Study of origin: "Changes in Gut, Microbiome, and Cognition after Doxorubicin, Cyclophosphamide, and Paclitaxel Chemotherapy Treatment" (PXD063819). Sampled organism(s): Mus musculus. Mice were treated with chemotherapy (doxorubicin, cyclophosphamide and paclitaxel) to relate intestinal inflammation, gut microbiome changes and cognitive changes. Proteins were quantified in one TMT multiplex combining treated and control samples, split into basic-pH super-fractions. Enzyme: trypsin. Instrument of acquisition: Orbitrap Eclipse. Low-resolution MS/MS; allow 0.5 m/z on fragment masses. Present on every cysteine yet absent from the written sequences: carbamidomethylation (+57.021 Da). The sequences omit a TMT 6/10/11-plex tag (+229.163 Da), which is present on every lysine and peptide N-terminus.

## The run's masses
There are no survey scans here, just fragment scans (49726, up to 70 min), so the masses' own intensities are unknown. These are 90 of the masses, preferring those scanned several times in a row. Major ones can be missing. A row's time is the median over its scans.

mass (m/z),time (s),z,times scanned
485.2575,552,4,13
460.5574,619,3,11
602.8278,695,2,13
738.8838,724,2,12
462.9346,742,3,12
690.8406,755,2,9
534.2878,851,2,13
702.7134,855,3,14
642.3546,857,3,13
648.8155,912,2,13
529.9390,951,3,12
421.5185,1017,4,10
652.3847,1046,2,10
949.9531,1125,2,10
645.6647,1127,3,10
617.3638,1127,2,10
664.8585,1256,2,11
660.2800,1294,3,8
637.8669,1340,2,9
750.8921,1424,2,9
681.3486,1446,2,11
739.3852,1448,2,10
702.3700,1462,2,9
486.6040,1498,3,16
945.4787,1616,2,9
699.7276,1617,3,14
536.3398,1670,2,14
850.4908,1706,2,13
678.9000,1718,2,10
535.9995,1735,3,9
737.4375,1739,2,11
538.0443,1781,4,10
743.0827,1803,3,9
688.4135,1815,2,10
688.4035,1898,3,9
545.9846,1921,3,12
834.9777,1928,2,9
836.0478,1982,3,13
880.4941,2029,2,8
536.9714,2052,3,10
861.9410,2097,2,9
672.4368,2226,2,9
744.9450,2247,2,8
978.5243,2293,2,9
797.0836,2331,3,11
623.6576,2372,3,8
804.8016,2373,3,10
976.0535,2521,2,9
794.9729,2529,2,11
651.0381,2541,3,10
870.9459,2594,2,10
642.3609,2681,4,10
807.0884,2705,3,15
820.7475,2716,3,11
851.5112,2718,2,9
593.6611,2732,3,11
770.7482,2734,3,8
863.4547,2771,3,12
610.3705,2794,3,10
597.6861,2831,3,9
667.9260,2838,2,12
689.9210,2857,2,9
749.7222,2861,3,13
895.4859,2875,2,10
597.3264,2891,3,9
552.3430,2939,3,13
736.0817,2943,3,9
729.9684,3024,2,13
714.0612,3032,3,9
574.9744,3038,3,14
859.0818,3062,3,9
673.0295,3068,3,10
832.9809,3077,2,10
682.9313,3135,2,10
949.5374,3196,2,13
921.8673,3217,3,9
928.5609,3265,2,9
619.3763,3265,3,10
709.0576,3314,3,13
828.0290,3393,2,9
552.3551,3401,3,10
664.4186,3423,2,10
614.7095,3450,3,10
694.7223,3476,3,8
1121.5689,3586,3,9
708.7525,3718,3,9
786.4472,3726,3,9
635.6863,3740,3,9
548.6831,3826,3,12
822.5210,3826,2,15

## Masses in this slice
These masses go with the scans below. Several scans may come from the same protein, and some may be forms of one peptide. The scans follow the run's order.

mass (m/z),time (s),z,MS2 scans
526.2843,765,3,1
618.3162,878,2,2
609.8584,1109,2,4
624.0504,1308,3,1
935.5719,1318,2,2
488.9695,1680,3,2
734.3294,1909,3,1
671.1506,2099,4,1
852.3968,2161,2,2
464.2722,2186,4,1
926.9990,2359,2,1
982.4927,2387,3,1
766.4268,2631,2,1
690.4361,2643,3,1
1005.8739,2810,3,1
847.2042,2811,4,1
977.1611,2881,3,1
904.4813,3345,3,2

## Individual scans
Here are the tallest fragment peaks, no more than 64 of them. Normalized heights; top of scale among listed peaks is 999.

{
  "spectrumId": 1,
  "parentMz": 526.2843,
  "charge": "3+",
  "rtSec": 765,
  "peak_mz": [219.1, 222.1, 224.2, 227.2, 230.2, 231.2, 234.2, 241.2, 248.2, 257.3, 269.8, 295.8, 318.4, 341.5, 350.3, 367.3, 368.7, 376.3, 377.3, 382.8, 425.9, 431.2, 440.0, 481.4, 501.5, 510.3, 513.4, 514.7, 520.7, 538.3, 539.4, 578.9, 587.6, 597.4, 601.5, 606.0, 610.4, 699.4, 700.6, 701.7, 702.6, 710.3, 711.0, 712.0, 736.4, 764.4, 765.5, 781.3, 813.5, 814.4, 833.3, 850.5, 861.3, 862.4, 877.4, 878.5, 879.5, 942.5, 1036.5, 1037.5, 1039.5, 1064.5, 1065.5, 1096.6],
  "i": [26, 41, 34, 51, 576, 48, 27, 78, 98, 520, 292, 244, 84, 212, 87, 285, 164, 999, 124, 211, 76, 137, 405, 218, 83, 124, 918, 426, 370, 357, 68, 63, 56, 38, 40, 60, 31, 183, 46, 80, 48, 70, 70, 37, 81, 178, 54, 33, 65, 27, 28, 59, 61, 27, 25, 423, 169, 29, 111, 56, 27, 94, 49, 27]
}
Explained peaks:
241.2	b2++
257.3	y2++
269.8	b3++
318.4	b4++
350.3	y3++
367.3	b1
376.3	y1
377.3	y1 isotope
382.8	b5++
440.0	b6++
481.4	b2
510.3	a3
513.4	y2
538.3	b3
539.4	b3 isotope
601.5	b8++
606.0	y8++
699.4	y3
700.6	y3 isotope
764.4	b5
765.5	b5 isotope
813.5	y4
814.4	y4 isotope
878.5	b6
879.5	b6 isotope
942.5	y5
1039.5	y6
1064.5	b7
1065.5	b7 isotope
1096.6	y7
Candidate: HNGPENWHK
Confidence: firm, 99%

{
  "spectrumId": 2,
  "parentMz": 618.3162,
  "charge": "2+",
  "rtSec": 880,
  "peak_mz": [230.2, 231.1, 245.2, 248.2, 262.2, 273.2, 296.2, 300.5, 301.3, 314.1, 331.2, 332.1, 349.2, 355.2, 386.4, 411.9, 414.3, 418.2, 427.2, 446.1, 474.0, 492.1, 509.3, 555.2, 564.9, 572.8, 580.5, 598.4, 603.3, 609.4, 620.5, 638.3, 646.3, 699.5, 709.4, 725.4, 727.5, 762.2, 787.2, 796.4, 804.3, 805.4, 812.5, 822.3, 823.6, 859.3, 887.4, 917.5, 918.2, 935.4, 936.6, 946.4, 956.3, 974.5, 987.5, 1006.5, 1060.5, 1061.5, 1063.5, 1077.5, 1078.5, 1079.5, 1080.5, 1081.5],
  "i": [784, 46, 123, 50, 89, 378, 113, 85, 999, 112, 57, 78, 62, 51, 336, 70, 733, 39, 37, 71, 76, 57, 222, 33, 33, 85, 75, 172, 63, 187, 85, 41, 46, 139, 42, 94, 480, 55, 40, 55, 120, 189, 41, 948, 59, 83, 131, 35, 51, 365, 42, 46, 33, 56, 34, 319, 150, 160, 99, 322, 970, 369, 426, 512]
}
Explained peaks:
245.2	y2-NH3
262.2	y2
273.2	a1
301.3	b1
331.2	y3-H2O
332.1	y3-NH3
349.2	y3
386.4	a2
414.3	b2
509.3	y4
580.5	b4-H2O
598.4	b4
609.4	prec-H2O++
638.3	y5
709.4	b5-H2O
725.4	y6
727.5	b5
804.3	y7-H2O
805.4	y7-NH3
822.3	y7
887.4	b6
917.5	y8-H2O
935.4	y8
946.4	a7
974.5	b7
1061.5	b8
Candidate: ALPSECSSR
Confidence: firm, 99%

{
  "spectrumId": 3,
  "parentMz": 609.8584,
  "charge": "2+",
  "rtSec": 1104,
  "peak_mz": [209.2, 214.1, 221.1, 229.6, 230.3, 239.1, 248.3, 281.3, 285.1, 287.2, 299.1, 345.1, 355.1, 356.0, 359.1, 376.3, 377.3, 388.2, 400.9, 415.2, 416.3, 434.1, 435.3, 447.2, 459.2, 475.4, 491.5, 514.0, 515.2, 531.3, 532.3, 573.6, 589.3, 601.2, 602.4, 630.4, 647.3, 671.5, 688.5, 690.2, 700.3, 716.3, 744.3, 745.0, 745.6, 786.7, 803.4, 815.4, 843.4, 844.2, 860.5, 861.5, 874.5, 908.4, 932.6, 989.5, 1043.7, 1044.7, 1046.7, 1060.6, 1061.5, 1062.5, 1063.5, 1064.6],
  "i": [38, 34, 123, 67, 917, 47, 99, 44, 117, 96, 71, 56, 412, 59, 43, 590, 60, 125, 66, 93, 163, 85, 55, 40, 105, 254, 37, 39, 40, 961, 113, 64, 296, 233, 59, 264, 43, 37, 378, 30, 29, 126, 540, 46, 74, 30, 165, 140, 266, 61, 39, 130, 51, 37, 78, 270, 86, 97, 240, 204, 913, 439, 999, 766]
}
Explained peaks:
287.2	b1
376.3	y1
377.3	y1 isotope
388.2	a2
416.3	b2
475.4	y2
531.3	b3
532.3	b3 isotope
589.3	y3
601.2	prec-H2O++
630.4	b4
671.5	y4-NH3
688.5	y4
744.3	b5
803.4	y5
843.4	b6
844.2	b6 isotope
932.6	y6
Candidate: GEDVNVK
Confidence: firm, 99%

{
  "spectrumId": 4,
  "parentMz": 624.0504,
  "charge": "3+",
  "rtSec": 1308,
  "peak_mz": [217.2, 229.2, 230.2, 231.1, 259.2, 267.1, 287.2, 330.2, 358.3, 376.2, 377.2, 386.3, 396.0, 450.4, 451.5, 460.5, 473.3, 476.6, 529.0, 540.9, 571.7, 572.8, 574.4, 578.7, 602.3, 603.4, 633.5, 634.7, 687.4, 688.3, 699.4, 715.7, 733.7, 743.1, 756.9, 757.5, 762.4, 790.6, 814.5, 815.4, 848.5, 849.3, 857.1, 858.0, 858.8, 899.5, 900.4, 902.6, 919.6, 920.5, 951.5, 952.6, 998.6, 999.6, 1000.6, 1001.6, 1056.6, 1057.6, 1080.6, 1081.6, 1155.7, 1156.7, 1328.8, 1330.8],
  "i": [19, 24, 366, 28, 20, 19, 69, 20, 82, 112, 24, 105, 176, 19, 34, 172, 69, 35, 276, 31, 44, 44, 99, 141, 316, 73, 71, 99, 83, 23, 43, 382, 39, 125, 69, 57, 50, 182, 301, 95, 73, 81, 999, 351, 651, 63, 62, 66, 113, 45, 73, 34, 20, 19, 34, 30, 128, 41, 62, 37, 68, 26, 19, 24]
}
Explained peaks:
287.2	b1
376.2	y1
377.2	y1 isotope
386.3	b2
396.0	y3++
460.5	y4++
473.3	b3
529.0	y5++ or y10+++
540.9	b8++
574.4	a4
578.7	y6++
602.3	b4
603.4	b4 isotope
634.7	y7++
687.4	a5
699.4	y8++
743.1	y9++
790.6	y3
814.5	b6
815.4	b6 isotope
902.6	y4-NH3
919.6	y4
920.5	y4 isotope
951.5	b7
952.6	b7 isotope
1056.6	y5
1057.6	y5 isotope
1080.6	b8
1081.6	b8 isotope
1155.7	y6
1156.7	y6 isotope
Candidate: GVSEIVHEGKK
Confidence: firm, 99%

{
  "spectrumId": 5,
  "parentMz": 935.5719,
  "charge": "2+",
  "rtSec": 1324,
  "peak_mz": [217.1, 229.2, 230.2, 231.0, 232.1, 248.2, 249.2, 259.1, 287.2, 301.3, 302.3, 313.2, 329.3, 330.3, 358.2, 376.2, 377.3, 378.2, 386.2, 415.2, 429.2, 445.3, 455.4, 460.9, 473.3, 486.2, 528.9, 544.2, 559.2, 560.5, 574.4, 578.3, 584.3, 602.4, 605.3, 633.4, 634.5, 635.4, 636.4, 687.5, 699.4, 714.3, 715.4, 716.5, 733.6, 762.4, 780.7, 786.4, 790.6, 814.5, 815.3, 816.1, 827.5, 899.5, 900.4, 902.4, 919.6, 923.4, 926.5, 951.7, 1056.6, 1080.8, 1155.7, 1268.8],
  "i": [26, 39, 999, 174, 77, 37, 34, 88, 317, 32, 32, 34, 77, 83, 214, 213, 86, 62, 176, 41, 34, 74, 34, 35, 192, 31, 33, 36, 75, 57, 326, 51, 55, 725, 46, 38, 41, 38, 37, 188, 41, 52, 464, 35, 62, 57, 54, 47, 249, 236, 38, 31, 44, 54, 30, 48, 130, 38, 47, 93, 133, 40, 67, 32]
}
Same neutral mass as scan 4, at another charge and at about the same time. Shared peaks include scan 4's b6, b7, y1, y3, y4, y5, y6 and y8++.
Explained peaks:
259.1	a1
287.2	b1
358.2	a2 or y1-H2O
376.2	y1
386.2	b2
445.3	a3
473.3	b3
528.9	y5++
574.4	a4
584.3	b4-H2O
602.4	b4
687.5	a5
699.4	y8++
715.4	b5
733.6	y2
790.6	y3
814.5	b6
815.3	b6 isotope
919.6	y4
926.5	prec-H2O++
951.7	b7
1056.6	y5
1155.7	y6
1268.8	y7
Candidate: GVSEIVHEGKK
Confidence: firm, 99%

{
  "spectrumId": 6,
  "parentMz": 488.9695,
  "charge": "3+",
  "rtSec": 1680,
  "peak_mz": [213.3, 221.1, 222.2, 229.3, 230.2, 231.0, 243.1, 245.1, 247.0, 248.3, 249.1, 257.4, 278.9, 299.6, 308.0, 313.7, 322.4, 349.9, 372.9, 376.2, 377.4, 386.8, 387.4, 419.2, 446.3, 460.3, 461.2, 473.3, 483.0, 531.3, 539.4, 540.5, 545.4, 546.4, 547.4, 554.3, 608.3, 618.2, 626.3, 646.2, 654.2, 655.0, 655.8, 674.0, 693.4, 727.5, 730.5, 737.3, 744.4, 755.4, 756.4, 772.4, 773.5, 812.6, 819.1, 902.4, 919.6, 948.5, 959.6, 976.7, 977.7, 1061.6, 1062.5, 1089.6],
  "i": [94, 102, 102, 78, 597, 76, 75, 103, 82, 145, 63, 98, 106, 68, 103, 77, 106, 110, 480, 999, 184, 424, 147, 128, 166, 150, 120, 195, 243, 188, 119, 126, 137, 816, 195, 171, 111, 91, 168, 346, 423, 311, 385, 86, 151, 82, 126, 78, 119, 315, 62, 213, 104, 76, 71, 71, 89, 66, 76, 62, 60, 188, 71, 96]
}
Explained peaks:
243.1	b2++
245.1	y2++
278.9	b3++
322.4	b4++
376.2	y1
377.4	y1 isotope
386.8	b5++
446.3	y6-H2O++
460.3	b6++
483.0	prec-H2O+++
531.3	y8-H2O++
539.4	b3-NH3
540.5	y8++
545.4	b8++
546.4	y3
547.4	y3 isotope
693.4	y4
772.4	b5
773.5	b5 isotope
919.6	b6
959.6	b7-NH3
976.7	b7
1061.6	y8-H2O or a8
1089.6	b8
Candidate: RVASEFGLK
Confidence: firm, 99%

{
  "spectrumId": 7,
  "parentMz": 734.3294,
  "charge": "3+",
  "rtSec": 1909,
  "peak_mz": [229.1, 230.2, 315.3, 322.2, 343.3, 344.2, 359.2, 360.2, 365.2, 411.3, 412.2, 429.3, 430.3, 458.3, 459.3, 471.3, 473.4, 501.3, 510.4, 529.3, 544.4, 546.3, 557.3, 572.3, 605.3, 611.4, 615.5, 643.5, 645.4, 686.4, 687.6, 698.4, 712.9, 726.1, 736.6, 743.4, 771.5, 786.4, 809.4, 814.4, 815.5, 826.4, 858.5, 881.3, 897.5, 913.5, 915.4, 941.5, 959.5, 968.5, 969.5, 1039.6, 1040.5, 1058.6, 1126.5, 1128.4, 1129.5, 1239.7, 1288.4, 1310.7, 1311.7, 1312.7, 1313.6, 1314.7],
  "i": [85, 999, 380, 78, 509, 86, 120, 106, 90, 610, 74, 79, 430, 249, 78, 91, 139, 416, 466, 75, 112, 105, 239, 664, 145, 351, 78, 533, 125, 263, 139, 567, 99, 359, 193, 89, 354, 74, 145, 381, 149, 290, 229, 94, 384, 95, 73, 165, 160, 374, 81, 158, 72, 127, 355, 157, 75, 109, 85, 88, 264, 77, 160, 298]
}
Explained peaks:
229.1	y2-NH3
430.3	a2
458.3	b2
459.3	b2 isotope
529.3	a3
557.3	b3
605.3	y5
686.4	b4
786.4	a5
814.4	b5
815.5	b5 isotope
881.3	y7
913.5	b6
968.5	y8
969.5	y8 isotope
1128.4	y9
1129.5	y9 isotope
1288.4	y10
Candidate: NNVEQVCCSFECQAAR
Confidence: firm, 99%

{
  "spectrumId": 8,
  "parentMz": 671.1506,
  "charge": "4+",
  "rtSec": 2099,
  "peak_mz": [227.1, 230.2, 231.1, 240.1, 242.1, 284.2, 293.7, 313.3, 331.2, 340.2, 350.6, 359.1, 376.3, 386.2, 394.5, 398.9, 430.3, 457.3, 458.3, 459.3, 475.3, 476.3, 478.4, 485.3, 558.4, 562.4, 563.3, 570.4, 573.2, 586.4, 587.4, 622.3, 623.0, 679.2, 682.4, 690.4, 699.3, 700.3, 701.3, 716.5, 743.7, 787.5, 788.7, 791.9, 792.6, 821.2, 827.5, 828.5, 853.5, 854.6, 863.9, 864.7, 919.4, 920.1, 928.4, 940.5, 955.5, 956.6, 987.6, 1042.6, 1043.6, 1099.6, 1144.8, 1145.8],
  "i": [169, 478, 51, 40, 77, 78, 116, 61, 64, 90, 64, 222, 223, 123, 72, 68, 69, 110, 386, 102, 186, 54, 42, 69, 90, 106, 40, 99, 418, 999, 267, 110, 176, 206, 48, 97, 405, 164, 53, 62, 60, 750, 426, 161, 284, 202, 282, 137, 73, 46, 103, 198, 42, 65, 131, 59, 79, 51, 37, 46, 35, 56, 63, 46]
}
Explained peaks:
293.7	b3++
331.2	a1
359.1	b1
376.3	y1
430.3	a2
457.3	y2-H2O
458.3	b2
459.3	b2 isotope
475.3	y2
476.3	y2 isotope
558.4	a3
562.4	y3
563.3	y3 isotope
573.2	y7++
586.4	b3
587.4	b3 isotope
679.2	y9++
682.4	b4-NH3
690.4	y5
699.3	b4
700.3	b4 isotope
743.7	y10++
787.5	y6
791.9	y11++
827.5	b5
828.5	b5 isotope
863.9	y13++
928.4	y14++
955.5	b6
956.6	b6 isotope
987.6	b14-H2O++
1042.6	b7
1043.6	b7 isotope
1099.6	b8
1144.8	y7
1145.8	y7 isotope
Candidate: EVQLQQSGPELVKPGASVK
Confidence: firm, 99%

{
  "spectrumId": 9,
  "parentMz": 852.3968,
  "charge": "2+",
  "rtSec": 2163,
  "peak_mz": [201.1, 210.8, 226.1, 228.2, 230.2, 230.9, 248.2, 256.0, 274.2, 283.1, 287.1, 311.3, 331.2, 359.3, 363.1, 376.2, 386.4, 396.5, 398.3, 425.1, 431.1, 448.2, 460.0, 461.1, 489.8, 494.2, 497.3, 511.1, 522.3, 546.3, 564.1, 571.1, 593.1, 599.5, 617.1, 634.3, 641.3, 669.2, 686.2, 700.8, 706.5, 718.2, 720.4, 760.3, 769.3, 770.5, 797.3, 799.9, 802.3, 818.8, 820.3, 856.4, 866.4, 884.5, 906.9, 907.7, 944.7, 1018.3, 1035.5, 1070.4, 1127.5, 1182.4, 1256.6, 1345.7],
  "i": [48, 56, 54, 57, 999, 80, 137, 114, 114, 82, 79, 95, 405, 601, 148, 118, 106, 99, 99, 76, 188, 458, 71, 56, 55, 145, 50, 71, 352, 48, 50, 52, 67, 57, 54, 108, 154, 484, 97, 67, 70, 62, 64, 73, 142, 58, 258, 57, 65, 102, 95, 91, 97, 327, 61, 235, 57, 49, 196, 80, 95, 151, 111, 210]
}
Explained peaks:
287.1	y2-NH3
331.2	a1
359.3	b1
431.1	y4-NH3
448.2	y4
494.2	a2
522.3	b2
634.3	y6
641.3	a3
669.2	b3
769.3	a4
797.3	b4
802.3	y7-H2O
820.3	y7
856.4	a5
866.4	b5-H2O
884.5	b5
1035.5	y9
1070.4	b6
1127.5	b7
1182.4	y10
1256.6	b8
1345.7	y11
Candidate: EYFQSWGESGER
Confidence: firm, 99%

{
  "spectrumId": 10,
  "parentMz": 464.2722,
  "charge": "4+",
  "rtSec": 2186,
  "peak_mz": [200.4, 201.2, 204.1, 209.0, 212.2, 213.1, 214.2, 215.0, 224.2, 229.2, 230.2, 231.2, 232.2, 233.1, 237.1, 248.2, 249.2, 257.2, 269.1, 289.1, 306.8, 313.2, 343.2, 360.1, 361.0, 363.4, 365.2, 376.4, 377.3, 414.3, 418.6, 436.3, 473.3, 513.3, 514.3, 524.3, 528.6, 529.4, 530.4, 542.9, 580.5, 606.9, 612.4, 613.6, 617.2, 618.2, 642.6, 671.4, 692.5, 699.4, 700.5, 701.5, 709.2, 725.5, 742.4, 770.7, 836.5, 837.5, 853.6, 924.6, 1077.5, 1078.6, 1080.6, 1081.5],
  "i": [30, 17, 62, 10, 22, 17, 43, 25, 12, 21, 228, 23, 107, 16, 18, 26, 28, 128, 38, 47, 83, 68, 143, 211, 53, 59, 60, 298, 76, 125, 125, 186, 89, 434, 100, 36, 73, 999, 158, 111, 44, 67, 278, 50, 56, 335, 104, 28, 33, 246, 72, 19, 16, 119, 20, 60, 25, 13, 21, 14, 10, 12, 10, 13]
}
Explained peaks:
257.2	y2++
306.8	y3++
343.2	b1
363.4	y4++
376.4	y1
377.3	y1 isotope
414.3	b2
513.3	y2
514.3	y2 isotope
529.4	b3
530.4	b3 isotope
542.9	y7++
606.9	y9++
612.4	y3
613.6	y3 isotope
699.4	b5
700.5	b5 isotope
725.5	y4
836.5	y5-NH3
837.5	y5-NH3 isotope
853.6	y5
924.6	y6
Candidate: LADIGACAQIVHK
Confidence: firm, 99%

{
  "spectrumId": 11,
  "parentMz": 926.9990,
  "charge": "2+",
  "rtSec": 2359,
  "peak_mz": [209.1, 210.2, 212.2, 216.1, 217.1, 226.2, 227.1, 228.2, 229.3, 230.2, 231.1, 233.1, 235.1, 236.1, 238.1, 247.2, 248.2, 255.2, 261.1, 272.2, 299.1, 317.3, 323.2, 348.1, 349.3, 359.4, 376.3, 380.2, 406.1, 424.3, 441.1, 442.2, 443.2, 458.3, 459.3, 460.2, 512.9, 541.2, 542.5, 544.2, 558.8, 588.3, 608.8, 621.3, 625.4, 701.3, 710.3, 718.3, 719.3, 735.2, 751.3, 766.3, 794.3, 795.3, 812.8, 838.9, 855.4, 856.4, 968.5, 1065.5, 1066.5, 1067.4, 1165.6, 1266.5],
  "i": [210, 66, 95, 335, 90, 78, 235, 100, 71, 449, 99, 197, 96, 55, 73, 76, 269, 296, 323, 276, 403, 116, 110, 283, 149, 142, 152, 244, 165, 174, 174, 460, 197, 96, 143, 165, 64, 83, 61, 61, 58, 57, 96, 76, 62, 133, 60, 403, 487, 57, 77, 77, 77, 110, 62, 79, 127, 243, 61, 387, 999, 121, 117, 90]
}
Explained peaks:
317.3	a1
376.3	y1
458.3	b2
544.2	y3-H2O
718.3	b4
Candidate: DLLM[+15.9949]NDRSTGEK
Confidence: tentative, 45%
Next best: anything else, tentative, 55%

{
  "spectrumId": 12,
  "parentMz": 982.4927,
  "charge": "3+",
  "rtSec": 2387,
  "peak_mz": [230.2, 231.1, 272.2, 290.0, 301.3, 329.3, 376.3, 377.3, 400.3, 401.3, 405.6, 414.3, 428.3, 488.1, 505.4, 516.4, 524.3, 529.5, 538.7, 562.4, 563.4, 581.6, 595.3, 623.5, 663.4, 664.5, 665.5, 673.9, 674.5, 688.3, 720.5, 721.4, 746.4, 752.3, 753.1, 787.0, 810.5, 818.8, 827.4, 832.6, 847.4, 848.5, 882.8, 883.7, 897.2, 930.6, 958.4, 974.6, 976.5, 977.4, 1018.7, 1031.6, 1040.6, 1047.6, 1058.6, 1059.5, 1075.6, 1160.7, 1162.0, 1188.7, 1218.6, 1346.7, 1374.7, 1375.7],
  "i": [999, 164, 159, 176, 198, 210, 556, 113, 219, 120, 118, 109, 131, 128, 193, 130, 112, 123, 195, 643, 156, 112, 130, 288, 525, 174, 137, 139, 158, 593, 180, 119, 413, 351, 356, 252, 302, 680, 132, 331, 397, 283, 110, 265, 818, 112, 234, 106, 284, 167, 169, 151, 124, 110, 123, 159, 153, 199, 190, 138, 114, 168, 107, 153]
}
Explained peaks:
301.3	a1
329.3	b1
376.3	y1
377.3	y1 isotope
414.3	b5++
428.3	b2
488.1	b6++
505.4	y2
562.4	y3
563.4	y3 isotope
623.5	b9++
663.4	y4
664.5	y4 isotope
688.3	b10++
752.3	b11++
810.5	y5
827.4	b5
832.6	b12++
897.2	b13++
974.6	b6
1040.6	y7
1058.6	b7-NH3
1075.6	b7
1160.7	a8
1188.7	b8
1374.7	b10
Candidate: VVRNEFTLGEECELETM[+15.9949]TGEK
Confidence: firm, 99%

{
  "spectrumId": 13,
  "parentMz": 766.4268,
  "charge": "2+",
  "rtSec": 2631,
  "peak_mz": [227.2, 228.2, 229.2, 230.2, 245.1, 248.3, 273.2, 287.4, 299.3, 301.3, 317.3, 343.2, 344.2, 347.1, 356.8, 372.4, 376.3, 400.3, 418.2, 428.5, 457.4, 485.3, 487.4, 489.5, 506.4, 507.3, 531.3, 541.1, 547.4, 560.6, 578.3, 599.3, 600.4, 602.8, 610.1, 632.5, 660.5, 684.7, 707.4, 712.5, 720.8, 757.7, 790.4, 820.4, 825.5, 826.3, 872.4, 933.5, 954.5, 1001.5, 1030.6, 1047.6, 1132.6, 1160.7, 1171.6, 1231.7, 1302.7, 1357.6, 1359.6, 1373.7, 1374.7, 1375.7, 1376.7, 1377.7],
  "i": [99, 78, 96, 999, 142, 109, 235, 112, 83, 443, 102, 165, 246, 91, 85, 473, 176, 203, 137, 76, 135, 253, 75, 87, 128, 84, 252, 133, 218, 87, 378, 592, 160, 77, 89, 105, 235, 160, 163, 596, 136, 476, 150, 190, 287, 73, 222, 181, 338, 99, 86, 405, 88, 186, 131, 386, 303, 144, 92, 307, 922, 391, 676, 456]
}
Explained peaks:
245.1	y2-NH3
273.2	a1
301.3	b1
343.2	y3-H2O
344.2	a2 or y3-NH3
372.4	b2
400.3	y4-H2O
418.2	y4
457.4	a3
485.3	b3
578.3	y5
599.3	b4
600.4	b4 isotope
707.4	y6
712.5	b5
757.7	prec-H2O++
820.4	y7
825.5	b6
933.5	y8
954.5	b7
1047.6	y9
1160.7	y10
1171.6	b9
1231.7	y11
1357.6	b11
Candidate: AALNLLECGVSR
Confidence: firm, 99%

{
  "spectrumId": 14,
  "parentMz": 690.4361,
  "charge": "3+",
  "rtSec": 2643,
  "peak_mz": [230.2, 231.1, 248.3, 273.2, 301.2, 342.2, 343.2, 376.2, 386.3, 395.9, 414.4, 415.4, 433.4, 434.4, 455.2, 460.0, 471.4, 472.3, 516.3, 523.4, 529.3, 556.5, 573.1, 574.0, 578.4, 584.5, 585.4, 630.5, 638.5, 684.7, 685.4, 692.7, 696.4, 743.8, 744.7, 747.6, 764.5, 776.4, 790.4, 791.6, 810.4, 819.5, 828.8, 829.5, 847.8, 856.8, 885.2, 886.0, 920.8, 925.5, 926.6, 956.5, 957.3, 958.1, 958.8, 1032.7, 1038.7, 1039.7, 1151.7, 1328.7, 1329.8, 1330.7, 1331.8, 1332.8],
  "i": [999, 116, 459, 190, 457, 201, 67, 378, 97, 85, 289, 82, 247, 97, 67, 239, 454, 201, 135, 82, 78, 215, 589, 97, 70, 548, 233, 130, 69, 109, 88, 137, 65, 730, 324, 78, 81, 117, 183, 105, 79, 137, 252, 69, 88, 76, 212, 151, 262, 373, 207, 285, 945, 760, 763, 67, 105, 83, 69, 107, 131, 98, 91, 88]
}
Explained peaks:
273.2	a1
301.2	b1
376.2	y1
386.3	a2
395.9	y3++
414.4	b2
433.4	y2
434.4	y2 isotope
460.0	y4++
471.4	b3
516.3	y5++
573.1	y6++
584.5	b4
585.4	b4 isotope
630.5	y7++
684.7	prec-H2O+++
743.8	y9++
828.8	y11++
847.8	b12++
885.2	y12++
925.5	b7
926.6	b7 isotope
1038.7	b8
1039.7	b8 isotope
1151.7	b9
Candidate: AIGLPEDLIQKGK
Confidence: firm, 99%

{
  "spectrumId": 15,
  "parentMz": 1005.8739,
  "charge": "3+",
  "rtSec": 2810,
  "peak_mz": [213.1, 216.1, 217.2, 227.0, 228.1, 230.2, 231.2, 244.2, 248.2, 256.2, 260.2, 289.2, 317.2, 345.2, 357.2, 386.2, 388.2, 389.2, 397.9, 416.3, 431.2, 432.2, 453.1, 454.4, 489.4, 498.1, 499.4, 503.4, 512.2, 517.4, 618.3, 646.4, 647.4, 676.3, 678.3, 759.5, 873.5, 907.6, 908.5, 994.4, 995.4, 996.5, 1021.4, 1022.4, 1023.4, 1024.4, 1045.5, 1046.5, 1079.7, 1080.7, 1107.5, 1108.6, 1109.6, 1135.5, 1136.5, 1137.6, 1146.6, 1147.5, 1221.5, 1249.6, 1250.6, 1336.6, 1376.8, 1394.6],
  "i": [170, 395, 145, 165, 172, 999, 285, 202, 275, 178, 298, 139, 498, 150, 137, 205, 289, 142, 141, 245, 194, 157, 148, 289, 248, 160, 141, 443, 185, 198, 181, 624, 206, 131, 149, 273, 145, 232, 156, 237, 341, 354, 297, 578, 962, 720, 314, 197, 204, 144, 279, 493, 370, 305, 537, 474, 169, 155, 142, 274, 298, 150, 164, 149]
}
Explained peaks:
289.2	a1
317.2	b1
388.2	a2
397.9	y4++
416.3	b2
454.4	y5++
489.4	a3
499.4	b3-H2O
517.4	b3
646.4	b4
647.4	b4 isotope
678.3	y3-NH3
759.5	b5
873.5	b6
907.6	y5
908.5	y5 isotope
1022.4	y6
1045.5	b8
1046.5	b8 isotope
1079.7	y7
1080.7	y7 isotope
1146.6	b9
1147.5	b9 isotope
1250.6	y20++
Candidate: SVTELNGDTITNTM[+15.9949]TLGDIVYKR
Confidence: firm, 99%

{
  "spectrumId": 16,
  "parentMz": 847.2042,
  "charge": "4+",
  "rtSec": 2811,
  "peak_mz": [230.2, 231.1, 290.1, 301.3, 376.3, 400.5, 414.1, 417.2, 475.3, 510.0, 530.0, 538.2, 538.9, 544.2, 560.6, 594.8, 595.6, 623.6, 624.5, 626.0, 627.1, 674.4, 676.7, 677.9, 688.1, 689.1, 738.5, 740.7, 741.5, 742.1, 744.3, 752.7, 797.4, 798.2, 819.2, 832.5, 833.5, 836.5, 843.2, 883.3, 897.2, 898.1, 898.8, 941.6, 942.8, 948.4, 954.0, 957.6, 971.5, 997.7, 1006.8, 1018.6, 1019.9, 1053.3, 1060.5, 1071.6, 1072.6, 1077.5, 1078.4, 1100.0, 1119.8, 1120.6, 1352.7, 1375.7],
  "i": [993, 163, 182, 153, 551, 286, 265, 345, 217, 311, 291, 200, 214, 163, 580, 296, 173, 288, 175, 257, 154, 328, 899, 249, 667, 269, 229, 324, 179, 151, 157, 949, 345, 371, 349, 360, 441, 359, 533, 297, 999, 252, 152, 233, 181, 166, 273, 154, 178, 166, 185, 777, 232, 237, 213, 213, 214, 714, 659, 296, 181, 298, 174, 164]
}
Against scan 12, this peptide measures about 440.33 Da heavier. Shared peaks include that scan's b9++, b10++, b11++, b13++ and y1.
Explained peaks:
301.3	a1
376.3	y1
475.3	y2
510.0	y5++
560.6	y6++
594.8	b8++
623.6	b9++
626.0	y7++
676.7	y8++
688.1	b10++
752.7	b11++
797.4	y10++
832.5	y3 or b12++
897.2	b13++
954.0	b14++
957.6	b6-NH3
971.5	b21+++
997.7	y13-H2O++
1006.8	y13++
1018.6	y5
1100.0	y15++
1119.8	y6
Candidate: VVRNEFTLGEECELETMTGEKVK
Confidence: firm, 99%

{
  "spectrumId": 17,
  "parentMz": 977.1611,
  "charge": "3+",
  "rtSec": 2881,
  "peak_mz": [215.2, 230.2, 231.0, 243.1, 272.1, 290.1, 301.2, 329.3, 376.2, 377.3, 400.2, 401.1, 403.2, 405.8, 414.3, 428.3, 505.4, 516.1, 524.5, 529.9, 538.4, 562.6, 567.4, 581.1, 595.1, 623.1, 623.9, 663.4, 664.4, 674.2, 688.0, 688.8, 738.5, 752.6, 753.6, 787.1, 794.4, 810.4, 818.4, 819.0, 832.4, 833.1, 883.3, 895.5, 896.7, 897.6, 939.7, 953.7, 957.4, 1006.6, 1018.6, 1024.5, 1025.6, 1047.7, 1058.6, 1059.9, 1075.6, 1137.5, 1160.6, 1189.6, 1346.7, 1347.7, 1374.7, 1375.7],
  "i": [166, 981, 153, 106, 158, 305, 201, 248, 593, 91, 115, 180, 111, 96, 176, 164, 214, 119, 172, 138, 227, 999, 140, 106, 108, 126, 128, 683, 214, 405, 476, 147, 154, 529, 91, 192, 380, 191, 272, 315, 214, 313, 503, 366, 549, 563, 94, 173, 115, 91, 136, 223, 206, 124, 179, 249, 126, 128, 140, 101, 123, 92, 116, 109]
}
Relative to scan 12, this peptide measures about 15.99 Da lighter. Shared peaks include that scan's b10++, b11++, b12++, b13++, y1, y2, y3 and y4. Moved by the same mass: that scan's y5 to 794.4, y7 to 1024.5.
Explained peaks:
301.2	a1
329.3	b1
376.2	y1
377.3	y1 isotope
414.3	b5++
428.3	b2
505.4	y2
538.4	b7++
562.6	y3
567.4	b3-NH3
595.1	b8++
663.4	y4
664.4	y4 isotope
688.0	b10++
752.6	b11++
794.4	y5
832.4	b12++
895.5	y6
896.7	b13++
953.7	b14++
1006.6	y7-H2O
1024.5	y7
1047.7	a7
1058.6	b7-NH3
1075.6	b7
1137.5	y8
1374.7	b10
1375.7	b10 isotope
Candidate: VVRNEFTLGEECELETMTGEK
Confidence: firm, 99%

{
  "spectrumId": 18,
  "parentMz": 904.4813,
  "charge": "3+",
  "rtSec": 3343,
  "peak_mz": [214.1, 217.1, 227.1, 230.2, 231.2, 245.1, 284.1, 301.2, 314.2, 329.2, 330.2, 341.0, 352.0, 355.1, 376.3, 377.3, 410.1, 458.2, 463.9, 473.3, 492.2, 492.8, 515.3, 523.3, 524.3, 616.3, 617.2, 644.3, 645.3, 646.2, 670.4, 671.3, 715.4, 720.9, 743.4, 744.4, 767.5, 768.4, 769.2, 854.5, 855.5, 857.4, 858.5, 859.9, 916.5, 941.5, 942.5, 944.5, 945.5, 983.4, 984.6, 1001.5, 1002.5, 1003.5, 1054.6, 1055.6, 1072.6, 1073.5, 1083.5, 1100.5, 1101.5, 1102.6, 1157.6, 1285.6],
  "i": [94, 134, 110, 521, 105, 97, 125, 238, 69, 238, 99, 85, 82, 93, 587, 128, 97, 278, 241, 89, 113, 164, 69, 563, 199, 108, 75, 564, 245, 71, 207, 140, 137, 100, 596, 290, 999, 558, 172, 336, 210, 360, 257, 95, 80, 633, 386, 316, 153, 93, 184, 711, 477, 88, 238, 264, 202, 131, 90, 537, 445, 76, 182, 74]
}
Explained peaks:
301.2	a1
329.2	b1
376.3	y1
377.3	y1 isotope
458.2	b2
515.3	b3
523.3	y2
524.3	y2 isotope
644.3	b4
645.3	b4 isotope
670.4	y3
715.4	a5
743.4	b5
744.4	b5 isotope
767.5	y4
768.4	y4 isotope
854.5	y5
855.5	y5 isotope
857.4	b6
916.5	a7
941.5	y6
942.5	y6 isotope
944.5	b7
945.5	b7 isotope
983.4	b8-H2O
1001.5	b8
1002.5	b8 isotope
1054.6	y7
1083.5	b9-NH3
1100.5	b9
1101.5	b9 isotope
1157.6	b10
1285.6	b11
Candidate: VEGEVNSGVGQDGSLLSSPFFK
Confidence: firm, 99%

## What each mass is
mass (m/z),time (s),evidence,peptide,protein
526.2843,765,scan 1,HNGPENWHK,Ca2
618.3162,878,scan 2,ALPSECSSR,Pglyrp1
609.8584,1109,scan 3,GEDVNVK,Ptpn2
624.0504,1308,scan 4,GVSEIVHEGKK,Fabp1
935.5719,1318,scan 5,GVSEIVHEGKK,Fabp1
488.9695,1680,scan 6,RVASEFGLK,Cth
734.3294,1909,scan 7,NNVEQVCCSFECQAAR,Col6a1
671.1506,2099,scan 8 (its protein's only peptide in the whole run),EVQLQQSGPELVKPGASVK,Igh (or a close relative) (rests on one peptide)
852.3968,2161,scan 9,EYFQSWGESGER,Cyp51a1
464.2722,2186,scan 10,LADIGACAQIVHK,Cth
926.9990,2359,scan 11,DLLM[+15.9949]NDRSTGEK (only a guess),"Pds5a, if the peptide is right"
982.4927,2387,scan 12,VVRNEFTLGEECELETM[+15.9949]TGEK,Fabp1
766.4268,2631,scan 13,AALNLLECGVSR,Pglyrp1
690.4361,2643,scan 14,AIGLPEDLIQKGK,Fabp1
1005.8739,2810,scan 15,SVTELNGDTITNTM[+15.9949]TLGDIVYKR,Fabp1
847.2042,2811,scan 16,VVRNEFTLGEECELETMTGEKVK,Fabp1
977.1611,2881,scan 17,VVRNEFTLGEECELETMTGEK,Fabp1
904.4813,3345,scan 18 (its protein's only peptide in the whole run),VEGEVNSGVGQDGSLLSSPFFK,"Predicted gene, 58354 (A0AAQ4VMW9) (rests on one peptide)"

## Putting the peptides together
- Scans 2 and 13: 2 peptides of Peptidoglycan recognition protein 1 (Pglyrp1, O88593). These scans cover residues 28-36 and 134-145 of its 182 residues.
- Scans 4, 5, 12, 14, 15, 16 and 17: 5 peptides of Fatty acid-binding protein, liver (Fabp1, P12710). These scans cover residues 21-33, 37-47, 58-80 and 100-122 of its 127 residues.
- Scans 6 and 10: 2 peptides of Cystathionine gamma-lyase (Cth, Q8VCN5). These scans cover residues 122-130 and 165-177 of its 398 residues.